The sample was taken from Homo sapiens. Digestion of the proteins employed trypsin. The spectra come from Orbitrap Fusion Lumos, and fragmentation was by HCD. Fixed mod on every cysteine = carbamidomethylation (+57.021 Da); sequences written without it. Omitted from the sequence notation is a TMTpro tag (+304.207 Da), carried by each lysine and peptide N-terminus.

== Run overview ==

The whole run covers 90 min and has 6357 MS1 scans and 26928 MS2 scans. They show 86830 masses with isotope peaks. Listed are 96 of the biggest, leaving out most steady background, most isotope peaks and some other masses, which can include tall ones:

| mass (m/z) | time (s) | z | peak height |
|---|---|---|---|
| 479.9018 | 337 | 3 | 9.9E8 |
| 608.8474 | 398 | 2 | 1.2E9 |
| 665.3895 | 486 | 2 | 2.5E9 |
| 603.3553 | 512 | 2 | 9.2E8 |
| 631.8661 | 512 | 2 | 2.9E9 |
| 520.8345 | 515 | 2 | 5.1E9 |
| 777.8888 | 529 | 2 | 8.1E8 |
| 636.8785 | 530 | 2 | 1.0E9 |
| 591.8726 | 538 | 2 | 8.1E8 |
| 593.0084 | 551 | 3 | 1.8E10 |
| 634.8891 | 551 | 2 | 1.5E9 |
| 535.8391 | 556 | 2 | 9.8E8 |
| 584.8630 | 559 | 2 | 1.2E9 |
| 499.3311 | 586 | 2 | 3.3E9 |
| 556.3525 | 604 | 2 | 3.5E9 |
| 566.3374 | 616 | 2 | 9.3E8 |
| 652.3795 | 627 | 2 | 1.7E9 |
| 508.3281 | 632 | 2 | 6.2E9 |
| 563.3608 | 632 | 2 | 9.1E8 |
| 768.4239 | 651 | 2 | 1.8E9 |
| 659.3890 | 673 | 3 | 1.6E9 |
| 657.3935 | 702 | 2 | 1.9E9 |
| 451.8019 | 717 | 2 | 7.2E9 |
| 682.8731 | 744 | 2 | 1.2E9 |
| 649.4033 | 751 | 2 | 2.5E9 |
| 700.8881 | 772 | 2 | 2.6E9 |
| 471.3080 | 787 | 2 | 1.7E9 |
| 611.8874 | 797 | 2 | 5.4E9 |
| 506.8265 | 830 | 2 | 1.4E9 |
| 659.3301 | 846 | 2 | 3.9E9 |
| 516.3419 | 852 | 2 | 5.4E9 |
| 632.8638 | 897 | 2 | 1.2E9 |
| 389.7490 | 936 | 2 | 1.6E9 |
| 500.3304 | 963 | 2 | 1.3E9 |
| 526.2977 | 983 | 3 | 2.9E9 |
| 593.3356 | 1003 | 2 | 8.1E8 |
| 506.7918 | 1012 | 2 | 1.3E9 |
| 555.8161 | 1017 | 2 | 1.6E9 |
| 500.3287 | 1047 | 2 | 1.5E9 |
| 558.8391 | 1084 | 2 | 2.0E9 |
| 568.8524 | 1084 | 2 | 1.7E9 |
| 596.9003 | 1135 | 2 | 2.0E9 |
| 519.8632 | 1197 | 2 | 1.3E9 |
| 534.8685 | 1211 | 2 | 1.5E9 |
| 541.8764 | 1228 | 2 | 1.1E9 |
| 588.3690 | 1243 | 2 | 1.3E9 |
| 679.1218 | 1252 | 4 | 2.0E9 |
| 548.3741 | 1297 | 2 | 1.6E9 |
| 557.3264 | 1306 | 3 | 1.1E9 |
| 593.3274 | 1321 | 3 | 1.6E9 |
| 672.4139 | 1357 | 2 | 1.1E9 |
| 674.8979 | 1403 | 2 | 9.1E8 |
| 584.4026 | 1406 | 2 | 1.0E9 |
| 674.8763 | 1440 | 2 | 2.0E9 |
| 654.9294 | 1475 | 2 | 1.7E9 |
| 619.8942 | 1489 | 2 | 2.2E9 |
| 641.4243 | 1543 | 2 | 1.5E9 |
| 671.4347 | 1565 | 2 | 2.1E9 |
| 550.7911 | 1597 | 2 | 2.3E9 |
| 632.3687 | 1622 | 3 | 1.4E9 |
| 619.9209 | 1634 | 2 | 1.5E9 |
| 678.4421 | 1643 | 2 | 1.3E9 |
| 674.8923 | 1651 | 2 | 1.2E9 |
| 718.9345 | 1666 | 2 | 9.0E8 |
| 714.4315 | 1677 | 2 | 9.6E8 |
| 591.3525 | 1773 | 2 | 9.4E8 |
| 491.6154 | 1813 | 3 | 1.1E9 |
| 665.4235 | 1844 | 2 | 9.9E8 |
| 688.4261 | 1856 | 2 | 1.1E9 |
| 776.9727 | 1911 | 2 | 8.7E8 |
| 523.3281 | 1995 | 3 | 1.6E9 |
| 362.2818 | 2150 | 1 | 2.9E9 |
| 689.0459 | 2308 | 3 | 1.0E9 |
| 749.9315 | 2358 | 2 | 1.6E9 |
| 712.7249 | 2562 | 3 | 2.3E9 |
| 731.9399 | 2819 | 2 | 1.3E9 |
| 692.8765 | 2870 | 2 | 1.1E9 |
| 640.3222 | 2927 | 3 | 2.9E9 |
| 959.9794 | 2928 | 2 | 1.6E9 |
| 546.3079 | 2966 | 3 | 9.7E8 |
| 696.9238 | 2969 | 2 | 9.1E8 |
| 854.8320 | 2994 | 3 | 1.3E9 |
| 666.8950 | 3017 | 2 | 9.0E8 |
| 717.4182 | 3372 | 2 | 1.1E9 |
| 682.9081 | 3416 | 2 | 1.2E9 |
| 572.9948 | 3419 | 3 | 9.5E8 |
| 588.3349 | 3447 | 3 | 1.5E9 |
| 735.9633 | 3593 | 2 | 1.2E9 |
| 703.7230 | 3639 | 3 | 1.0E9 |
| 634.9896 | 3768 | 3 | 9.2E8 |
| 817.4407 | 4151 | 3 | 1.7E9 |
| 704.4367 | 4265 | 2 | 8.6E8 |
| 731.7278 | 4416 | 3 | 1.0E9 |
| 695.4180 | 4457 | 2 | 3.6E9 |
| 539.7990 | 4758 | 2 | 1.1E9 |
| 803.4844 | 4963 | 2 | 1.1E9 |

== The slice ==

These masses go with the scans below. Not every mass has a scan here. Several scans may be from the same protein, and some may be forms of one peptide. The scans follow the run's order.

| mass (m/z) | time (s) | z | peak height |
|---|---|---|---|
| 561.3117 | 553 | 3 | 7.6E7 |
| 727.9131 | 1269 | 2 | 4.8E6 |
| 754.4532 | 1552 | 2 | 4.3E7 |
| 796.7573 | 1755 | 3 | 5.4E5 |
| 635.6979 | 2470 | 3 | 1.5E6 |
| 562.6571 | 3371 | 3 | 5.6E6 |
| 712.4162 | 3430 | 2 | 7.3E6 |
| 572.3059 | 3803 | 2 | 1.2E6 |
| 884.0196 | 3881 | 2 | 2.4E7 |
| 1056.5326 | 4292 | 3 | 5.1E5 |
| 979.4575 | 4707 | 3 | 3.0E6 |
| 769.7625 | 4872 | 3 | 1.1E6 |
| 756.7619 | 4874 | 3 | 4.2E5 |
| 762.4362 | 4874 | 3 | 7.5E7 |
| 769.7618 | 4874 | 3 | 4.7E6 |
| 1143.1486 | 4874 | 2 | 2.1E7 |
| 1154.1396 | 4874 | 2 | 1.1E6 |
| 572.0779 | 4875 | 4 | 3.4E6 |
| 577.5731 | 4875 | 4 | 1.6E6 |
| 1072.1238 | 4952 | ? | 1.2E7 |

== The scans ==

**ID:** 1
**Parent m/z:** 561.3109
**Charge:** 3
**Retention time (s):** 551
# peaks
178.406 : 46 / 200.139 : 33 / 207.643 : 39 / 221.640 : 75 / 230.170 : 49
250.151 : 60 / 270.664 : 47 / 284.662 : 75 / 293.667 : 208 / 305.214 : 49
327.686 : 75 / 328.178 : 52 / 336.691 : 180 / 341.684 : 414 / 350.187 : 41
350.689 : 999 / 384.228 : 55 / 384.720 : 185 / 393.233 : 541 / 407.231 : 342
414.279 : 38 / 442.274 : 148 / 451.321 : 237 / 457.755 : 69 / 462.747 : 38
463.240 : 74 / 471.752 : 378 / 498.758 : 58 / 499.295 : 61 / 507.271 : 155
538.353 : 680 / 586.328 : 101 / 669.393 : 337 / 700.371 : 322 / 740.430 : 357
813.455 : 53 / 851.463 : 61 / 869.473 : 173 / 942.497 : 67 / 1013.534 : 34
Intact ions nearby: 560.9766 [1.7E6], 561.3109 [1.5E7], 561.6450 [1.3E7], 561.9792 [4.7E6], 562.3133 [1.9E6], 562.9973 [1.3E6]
Proposed sequence: HGSNIEAMSK - 99%
Marked peaks: {"350.689": "b4(2+)", "538.353": "y2", "341.684": "b4-H2O(2+)", "471.752": "b6(2+)", "740.430": "y4", "407.231": "b5(2+)", "669.393": "y3", "700.371": "b4", "451.321": "y1", "293.667": "b3(2+)", "869.473": "y5", "507.271": "b7(2+)", "442.274": "b1", "586.328": "b3", "284.662": "b3-H2O(2+)", "221.640": "b1(2+)", "463.240": "b6-NH3(2+)", "942.497": "b6", "499.295": "b2", "851.463": "y5-H2O", "250.151": "b2(2+)", "498.758": "b7-NH3(2+)", "813.455": "b5", "305.214": "cleaved tag", "414.279": "a1", "462.747": "b6-H2O(2+)", "1013.534": "b7"}

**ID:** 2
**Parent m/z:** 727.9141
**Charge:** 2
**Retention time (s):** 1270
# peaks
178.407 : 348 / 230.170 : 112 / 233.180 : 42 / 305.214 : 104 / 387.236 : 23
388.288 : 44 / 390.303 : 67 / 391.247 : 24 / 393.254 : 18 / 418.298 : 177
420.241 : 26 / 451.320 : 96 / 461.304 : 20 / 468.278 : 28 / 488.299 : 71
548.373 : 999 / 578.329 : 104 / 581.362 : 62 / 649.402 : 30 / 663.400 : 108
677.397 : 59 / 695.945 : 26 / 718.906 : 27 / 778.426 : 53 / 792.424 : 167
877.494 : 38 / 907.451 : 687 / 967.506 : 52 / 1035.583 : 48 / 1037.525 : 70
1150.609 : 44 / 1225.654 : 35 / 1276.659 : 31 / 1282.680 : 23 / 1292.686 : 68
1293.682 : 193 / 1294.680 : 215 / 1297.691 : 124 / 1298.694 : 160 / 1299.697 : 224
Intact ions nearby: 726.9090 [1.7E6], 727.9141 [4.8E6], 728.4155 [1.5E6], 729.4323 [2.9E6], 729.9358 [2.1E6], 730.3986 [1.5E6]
Proposed sequence: LCVDDPK - 99%
Marked peaks: {"548.373": "y2", "907.451": "b5", "418.298": "b1", "792.424": "b4", "663.400": "y3", "578.329": "b2", "305.214": "cleaved tag", "451.320": "y1", "1037.525": "y6", "390.303": "a1", "677.397": "b3", "778.426": "y4", "877.494": "y5", "649.402": "a3", "718.906": "precursor-H2O(2+)"}

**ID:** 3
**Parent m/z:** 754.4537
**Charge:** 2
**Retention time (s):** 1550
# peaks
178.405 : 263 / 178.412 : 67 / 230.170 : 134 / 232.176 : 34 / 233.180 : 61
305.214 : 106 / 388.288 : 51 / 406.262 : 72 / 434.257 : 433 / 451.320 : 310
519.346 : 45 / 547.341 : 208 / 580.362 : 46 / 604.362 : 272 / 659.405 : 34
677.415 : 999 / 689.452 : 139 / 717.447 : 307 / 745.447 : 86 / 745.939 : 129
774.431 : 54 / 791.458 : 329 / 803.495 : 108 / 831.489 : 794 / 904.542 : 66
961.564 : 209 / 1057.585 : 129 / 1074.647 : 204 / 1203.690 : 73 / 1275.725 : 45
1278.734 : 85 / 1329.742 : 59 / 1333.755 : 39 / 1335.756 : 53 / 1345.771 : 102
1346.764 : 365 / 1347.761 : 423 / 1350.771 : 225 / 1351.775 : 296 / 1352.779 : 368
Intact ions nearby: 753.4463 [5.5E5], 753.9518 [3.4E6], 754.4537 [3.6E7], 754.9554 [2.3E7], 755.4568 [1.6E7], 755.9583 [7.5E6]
Proposed sequence: ELGLNPEK - 99%
Marked peaks: {"677.415": "y3", "831.489": "b5", "434.257": "b1", "791.458": "y4", "451.320": "y1", "717.447": "b4", "604.362": "b3", "961.564": "y6", "547.341": "b2", "1074.647": "y7", "689.452": "a4", "1057.585": "b7", "745.939": "precursor-NH3(2+)", "803.495": "a5", "305.214": "cleaved tag", "745.447": "precursor-H2O(2+)", "406.262": "a1", "904.542": "y5", "774.431": "y4-NH3", "580.362": "y2", "519.346": "a2", "659.405": "y3-H2O"}

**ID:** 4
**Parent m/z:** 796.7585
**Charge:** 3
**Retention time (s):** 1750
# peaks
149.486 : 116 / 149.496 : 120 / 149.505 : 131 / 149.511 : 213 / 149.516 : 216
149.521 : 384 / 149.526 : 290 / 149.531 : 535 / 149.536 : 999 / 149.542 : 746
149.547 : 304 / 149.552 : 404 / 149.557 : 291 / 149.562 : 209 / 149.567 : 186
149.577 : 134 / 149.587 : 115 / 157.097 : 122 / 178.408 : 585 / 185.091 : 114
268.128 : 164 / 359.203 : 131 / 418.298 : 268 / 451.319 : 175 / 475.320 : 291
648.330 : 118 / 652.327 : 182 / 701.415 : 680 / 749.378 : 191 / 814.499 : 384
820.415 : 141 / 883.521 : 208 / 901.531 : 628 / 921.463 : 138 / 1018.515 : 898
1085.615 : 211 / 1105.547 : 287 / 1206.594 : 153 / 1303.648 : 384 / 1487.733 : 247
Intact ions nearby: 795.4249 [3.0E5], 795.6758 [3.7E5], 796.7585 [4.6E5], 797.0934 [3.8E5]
Proposed sequence: LGPELSPSPTSPTATSTTPSR - 99%
Marked peaks: {"1018.515": "y10", "701.415": "b4", "901.531": "b6", "1303.648": "y13", "814.499": "b5", "475.320": "b2", "1105.547": "y11", "418.298": "b1", "1487.733": "y15", "1085.615": "b8", "883.521": "b6-H2O", "749.378": "y7", "652.327": "y13(2+)", "1206.594": "y12", "820.415": "y8", "921.463": "y9", "359.203": "y3", "157.097": "internal SP-CO", "648.330": "y6", "185.091": "internal SP"}

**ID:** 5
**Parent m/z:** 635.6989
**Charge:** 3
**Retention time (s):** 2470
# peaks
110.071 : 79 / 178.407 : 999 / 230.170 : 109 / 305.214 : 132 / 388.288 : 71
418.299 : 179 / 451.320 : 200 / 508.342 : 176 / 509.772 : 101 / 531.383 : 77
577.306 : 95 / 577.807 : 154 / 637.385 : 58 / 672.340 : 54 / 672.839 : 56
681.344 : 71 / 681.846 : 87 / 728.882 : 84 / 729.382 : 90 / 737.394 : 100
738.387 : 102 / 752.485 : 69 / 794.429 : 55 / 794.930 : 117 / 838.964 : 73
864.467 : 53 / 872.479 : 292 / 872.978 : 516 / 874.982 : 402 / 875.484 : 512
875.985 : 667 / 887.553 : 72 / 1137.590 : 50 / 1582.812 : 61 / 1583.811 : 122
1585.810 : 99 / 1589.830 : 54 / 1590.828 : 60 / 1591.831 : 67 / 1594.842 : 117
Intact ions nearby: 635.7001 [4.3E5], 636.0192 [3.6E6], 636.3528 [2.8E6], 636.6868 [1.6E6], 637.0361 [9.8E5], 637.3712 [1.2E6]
Proposed sequence: IILQDEDVTTK with a sodium ion in place of a proton (+21.982 Da) (unlocalised) - 70%
Marked peaks: {"451.320": "y1", "418.299": "b1", "305.214": "cleaved tag", "509.772": "y6(2+)", "531.383": "b2", "887.553": "b5", "752.485": "y4"}

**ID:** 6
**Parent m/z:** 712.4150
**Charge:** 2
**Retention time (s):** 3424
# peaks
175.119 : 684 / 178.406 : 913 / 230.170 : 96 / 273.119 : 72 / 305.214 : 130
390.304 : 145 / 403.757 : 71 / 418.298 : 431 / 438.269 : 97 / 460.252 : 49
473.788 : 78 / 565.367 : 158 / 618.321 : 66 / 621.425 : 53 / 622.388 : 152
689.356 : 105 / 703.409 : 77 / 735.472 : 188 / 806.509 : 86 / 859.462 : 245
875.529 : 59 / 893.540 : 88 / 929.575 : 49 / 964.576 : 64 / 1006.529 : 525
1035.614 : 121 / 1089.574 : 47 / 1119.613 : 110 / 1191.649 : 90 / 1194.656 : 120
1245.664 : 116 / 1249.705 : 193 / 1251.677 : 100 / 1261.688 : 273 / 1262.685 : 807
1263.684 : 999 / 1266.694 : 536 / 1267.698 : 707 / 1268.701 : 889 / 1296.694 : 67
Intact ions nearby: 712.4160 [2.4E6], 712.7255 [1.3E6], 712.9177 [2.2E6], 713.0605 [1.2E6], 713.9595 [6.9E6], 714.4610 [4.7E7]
Proposed sequence: LFGLASAAVDR - 99%
Marked peaks: {"175.119": "y1", "1006.529": "y10", "418.298": "b1", "859.462": "y9", "1249.705": "b10", "735.472": "b4", "565.367": "b2", "622.388": "b3", "390.304": "a1", "305.214": "cleaved tag", "1035.614": "b8", "689.356": "y7", "893.540": "b6", "806.509": "b5", "703.409": "precursor-H2O(2+)", "273.119": "y2-NH3", "618.321": "y6", "964.576": "b7", "875.529": "b6-H2O", "460.252": "y4"}

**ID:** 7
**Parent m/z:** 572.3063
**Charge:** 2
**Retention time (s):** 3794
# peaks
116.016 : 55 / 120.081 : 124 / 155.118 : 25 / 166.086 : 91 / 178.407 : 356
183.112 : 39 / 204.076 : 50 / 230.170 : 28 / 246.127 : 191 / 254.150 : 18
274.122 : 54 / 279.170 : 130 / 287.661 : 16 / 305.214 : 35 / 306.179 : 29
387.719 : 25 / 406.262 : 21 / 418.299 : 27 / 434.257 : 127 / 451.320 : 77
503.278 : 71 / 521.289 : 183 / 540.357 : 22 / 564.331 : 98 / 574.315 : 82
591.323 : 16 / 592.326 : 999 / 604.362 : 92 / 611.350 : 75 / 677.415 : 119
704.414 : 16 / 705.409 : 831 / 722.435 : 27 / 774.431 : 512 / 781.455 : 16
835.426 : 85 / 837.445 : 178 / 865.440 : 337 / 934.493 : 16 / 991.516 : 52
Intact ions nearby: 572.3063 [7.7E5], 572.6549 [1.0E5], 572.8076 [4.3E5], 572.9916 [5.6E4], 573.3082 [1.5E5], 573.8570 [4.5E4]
Proposed sequence: ESALCLF - 85%; alternatively ESALCIF - 15%
Marked peaks for the first candidate: {"592.326": "b3", "705.409": "b4", "865.440": "b5", "246.127": "internal LC-CO", "521.289": "b2", "837.445": "a5", "279.170": "y2", "434.257": "b1", "120.081": "immonium F", "677.415": "a4", "564.331": "a3", "166.086": "y1", "574.315": "b3-H2O", "503.278": "b2-H2O", "274.122": "internal LC", "305.214": "cleaved tag", "406.262": "a1"}

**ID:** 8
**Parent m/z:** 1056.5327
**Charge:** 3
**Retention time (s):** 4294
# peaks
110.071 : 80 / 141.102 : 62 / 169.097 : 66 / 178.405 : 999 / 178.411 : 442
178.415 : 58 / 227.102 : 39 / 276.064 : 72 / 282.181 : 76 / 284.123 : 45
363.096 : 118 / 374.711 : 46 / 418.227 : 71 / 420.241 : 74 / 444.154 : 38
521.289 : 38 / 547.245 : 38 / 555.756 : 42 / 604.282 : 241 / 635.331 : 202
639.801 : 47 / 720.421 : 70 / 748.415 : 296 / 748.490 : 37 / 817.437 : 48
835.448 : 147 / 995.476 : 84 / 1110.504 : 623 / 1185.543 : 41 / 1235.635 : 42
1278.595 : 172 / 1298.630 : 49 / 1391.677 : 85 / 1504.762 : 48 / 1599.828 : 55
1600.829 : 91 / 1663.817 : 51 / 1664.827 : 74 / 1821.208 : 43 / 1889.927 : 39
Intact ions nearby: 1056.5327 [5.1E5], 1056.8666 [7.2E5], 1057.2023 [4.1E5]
Proposed sequence: DTNISCDPALLPEPNHVM(ox)LNHLYAL - 85%
Marked peaks: {"1110.504": "b7", "748.415": "b4", "635.331": "b3", "1278.595": "b9", "835.448": "b5", "363.096": "internal SCD", "1600.829": "y14-CH4SO M+1", "1391.677": "b10", "995.476": "b6", "110.071": "immonium H", "282.181": "internal PAL", "1664.827": "y14 M+1", "420.241": "b1", "720.421": "a4", "1599.828": "y14-CH4SO", "1663.817": "y14", "817.437": "b5-H2O", "1504.762": "b11", "284.123": "internal DPA", "444.154": "internal CDPA", "521.289": "b2"}

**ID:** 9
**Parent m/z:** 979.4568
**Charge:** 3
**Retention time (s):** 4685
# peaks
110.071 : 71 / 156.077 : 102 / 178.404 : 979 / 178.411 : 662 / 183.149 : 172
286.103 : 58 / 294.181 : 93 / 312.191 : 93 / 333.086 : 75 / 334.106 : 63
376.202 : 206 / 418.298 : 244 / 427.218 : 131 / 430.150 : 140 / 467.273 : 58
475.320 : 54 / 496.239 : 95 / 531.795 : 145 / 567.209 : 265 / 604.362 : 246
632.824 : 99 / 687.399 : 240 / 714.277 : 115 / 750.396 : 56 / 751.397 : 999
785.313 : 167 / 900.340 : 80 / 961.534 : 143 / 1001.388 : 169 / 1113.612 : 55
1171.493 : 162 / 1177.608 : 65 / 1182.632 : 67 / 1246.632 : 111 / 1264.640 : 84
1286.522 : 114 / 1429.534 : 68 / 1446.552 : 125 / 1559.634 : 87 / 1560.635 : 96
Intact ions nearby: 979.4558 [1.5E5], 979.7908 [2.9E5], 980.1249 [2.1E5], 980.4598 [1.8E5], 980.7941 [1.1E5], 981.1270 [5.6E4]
Proposed sequence: IGEM(ox)PLTDSILCDGLTDAFHNCH - 99%
Marked peaks: {"751.397": "b4", "567.209": "y4", "604.362": "b3", "418.298": "b1", "687.399": "b4-CH4SO", "1001.388": "y8", "785.313": "y6", "1171.493": "y10", "961.534": "b6", "430.150": "y3", "427.218": "internal PLTD", "1446.552": "y12", "714.277": "y5", "1286.522": "y11", "1246.632": "b9-H2O", "156.077": "y1", "1560.635": "y13 M+1", "294.181": "internal PLT-H2O", "312.191": "internal PLT", "1559.634": "y13", "1264.640": "b9", "900.340": "y7", "333.086": "internal CDG", "110.071": "immonium H", "1429.534": "y12-NH3", "1177.608": "b8", "334.106": "internal GEM(ox)", "1113.612": "b8-CH4SO", "475.320": "b2"}

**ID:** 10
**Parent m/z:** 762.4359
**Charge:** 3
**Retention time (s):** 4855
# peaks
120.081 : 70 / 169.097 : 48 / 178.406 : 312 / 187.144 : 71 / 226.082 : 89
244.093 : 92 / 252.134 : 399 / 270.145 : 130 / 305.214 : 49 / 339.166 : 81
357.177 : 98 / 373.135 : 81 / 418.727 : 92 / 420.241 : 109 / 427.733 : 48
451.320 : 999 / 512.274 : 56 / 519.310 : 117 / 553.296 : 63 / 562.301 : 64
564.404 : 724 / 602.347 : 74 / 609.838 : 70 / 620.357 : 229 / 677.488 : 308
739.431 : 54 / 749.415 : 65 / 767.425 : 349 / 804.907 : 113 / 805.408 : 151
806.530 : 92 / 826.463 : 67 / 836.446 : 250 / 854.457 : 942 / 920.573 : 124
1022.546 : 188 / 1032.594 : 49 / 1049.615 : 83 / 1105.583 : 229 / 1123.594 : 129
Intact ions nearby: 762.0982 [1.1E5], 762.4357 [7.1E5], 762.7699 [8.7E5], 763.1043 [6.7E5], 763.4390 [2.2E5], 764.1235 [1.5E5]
Proposed sequence: DVTFSPATIENELIK - 99%
Marked peaks: {"451.320": "y1", "854.457": "b5", "564.404": "y2", "252.134": "internal PAT-H2O", "767.425": "b4", "677.488": "y3", "836.446": "b5-H2O", "1105.583": "b8-H2O", "620.357": "b3", "1022.546": "b7", "270.145": "internal PAT", "1123.594": "b8", "920.573": "y5", "519.310": "b2", "420.241": "b1", "357.177": "internal IEN", "244.093": "internal EN", "806.530": "y4", "226.082": "internal EN-H2O", "1049.615": "y6", "339.166": "internal IEN-H2O", "373.135": "internal ENE", "602.347": "b3-H2O", "120.081": "immonium F", "826.463": "a5", "749.415": "b4-H2O", "512.274": "internal PATIE", "739.431": "a4", "1032.594": "y6-NH3", "305.214": "cleaved tag", "169.097": "internal PA"}

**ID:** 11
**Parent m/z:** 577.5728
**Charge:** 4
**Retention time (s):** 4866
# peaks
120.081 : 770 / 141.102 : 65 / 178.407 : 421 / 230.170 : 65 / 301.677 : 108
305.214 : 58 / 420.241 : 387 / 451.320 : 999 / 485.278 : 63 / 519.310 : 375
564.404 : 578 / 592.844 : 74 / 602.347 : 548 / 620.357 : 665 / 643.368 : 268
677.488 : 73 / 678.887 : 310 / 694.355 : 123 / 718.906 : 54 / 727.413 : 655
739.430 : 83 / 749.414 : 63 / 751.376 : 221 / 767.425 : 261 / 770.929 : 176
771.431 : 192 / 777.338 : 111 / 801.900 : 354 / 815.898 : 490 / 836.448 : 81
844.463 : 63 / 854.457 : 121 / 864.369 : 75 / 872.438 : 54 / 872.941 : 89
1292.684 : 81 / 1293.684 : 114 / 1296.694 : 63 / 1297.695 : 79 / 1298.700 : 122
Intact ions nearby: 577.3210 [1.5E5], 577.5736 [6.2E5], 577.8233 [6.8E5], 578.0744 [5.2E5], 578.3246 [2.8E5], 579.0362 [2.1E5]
Against scan 10, this peptide measures about 21.98 Da heavier. Recurring here: that scan's b1, b2, b3, b4, b5, y1, y2 and y3.
Proposed sequence: DVTFSPATIENELIK + a sodium ion in place of a proton (+21.982 Da) (site open) - 90%
Marked peaks: {"451.320": "y1", "120.081": "immonium F", "620.357": "b3", "727.413": "y10(2+)", "564.404": "y2", "602.347": "b3-H2O", "420.241": "b1", "519.310": "b2", "678.887": "y9(2+)", "643.368": "y8(2+)", "767.425": "b4", "771.431": "y11(2+) M+1", "770.929": "y11(2+)", "854.457": "b5", "739.430": "a4", "836.448": "b5-H2O", "592.844": "y7(2+)", "677.488": "y3", "844.463": "y12(2+)", "749.414": "b4-H2O", "305.214": "cleaved tag", "718.906": "y10-NH3(2+)"}

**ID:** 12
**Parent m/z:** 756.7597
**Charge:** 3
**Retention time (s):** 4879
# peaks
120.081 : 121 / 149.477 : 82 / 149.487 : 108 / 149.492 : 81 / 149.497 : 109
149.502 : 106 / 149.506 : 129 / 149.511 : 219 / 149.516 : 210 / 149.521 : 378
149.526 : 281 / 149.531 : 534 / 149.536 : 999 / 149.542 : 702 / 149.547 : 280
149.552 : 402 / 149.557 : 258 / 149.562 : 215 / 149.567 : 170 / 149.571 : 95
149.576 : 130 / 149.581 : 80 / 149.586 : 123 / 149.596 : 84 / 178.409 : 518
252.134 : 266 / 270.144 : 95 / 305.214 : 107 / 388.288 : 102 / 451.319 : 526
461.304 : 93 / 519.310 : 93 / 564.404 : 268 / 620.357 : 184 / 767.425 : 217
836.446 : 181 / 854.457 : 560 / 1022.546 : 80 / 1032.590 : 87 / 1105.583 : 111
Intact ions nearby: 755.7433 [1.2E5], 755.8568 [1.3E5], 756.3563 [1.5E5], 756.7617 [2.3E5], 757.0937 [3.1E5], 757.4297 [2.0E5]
Compared with scan 10, this peptide measures about 17.03 Da lighter. Recurring here: that scan's b2, b3, b4, b5, b7, y1 and y2. Moved by the same mass: scan 10's y6 to 1032.590.
Proposed sequence: DVTFSPATIEN(-nh3)ELIK - 70%
Marked peaks: {"854.457": "b5", "451.319": "y1", "564.404": "y2", "252.134": "internal PAT-H2O", "767.425": "b4", "620.357": "b3", "836.446": "b5-H2O", "120.081": "immonium F", "1105.583": "b8-H2O", "305.214": "cleaved tag", "270.144": "internal PAT", "519.310": "b2", "1032.590": "y6", "1022.546": "b7"}

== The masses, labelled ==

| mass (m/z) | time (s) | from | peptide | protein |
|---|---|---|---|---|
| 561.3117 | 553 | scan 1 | HGSNIEAMSK | ACAT2 |
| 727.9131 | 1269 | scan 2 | LCVDDPK | PLXNA1 |
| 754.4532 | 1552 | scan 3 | ELGLNPEK | ACAT2 |
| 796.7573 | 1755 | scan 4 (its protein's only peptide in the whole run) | LGPELSPSPTSPTATSTTPSR | ZFP36 (rests on one peptide) |
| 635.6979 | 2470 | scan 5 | IILQDEDVTTK with a sodium ion in place of a proton (+21.982 Da) (unlocalised) (uncertain) | PLXNA1 (or a close relative), if the peptide is right |
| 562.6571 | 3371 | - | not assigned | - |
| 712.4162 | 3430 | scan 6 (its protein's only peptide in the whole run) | LFGLASAAVDR | COG7 (rests on one peptide) |
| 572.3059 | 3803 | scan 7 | ESALCLF | PLXNA1 (or a close relative) |
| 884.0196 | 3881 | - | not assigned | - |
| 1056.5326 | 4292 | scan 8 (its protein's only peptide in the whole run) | DTNISCDPALLPEPNHVM(ox)LNHLYAL | PRKAB2 (rests on one peptide) |
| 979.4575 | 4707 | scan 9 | IGEM(ox)PLTDSILCDGLTDAFHNCH | ACAT2 |
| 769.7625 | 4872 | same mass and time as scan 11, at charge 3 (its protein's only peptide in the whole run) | DVTFSPATIENELIK plus a sodium ion in place of a proton (+21.982 Da), site not determined | MANF (rests on one peptide) |
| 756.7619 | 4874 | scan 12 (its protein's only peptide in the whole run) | DVTFSPATIEN(-nh3)ELIK (uncertain) | MANF, if the peptide is right (rests on one peptide) |
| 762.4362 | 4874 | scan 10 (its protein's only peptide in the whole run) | DVTFSPATIENELIK | MANF (rests on one peptide) |
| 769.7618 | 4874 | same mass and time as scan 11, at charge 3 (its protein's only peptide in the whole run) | DVTFSPATIENELIK and a sodium ion in place of a proton (+21.982 Da), position not fixed by the fragments | MANF (rests on one peptide) |
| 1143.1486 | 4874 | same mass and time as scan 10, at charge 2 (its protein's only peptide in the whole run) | DVTFSPATIENELIK | MANF (rests on one peptide) |
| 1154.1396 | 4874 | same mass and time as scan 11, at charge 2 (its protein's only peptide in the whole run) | DVTFSPATIENELIK, carrying a sodium ion in place of a proton (+21.982 Da) at an undetermined site | MANF (rests on one peptide) |
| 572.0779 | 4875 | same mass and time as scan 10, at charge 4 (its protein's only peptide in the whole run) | DVTFSPATIENELIK | MANF (rests on one peptide) |
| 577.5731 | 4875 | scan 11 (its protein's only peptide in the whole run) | DVTFSPATIENELIK with a sodium ion in place of a proton (+21.982 Da) (unlocalised) | MANF (rests on one peptide) |
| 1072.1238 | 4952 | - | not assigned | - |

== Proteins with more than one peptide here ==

- Scans 1, 3 and 9: 3 peptides of Acetyl-CoA acetyltransferase, cytosolic (ACAT2, Q9BWD1). These scans cover residues 137-159, 224-233 and 334-341 of its 397 residues.
- Scans 2 and 7: 2 peptides of Plexin-A1 (PLXNA1, Q9UIW2). These scans cover residues 285-291 and 354-360 of its 1896 residues. 1 of the peptides could also come from a close relative. Scan 5 may belong here too.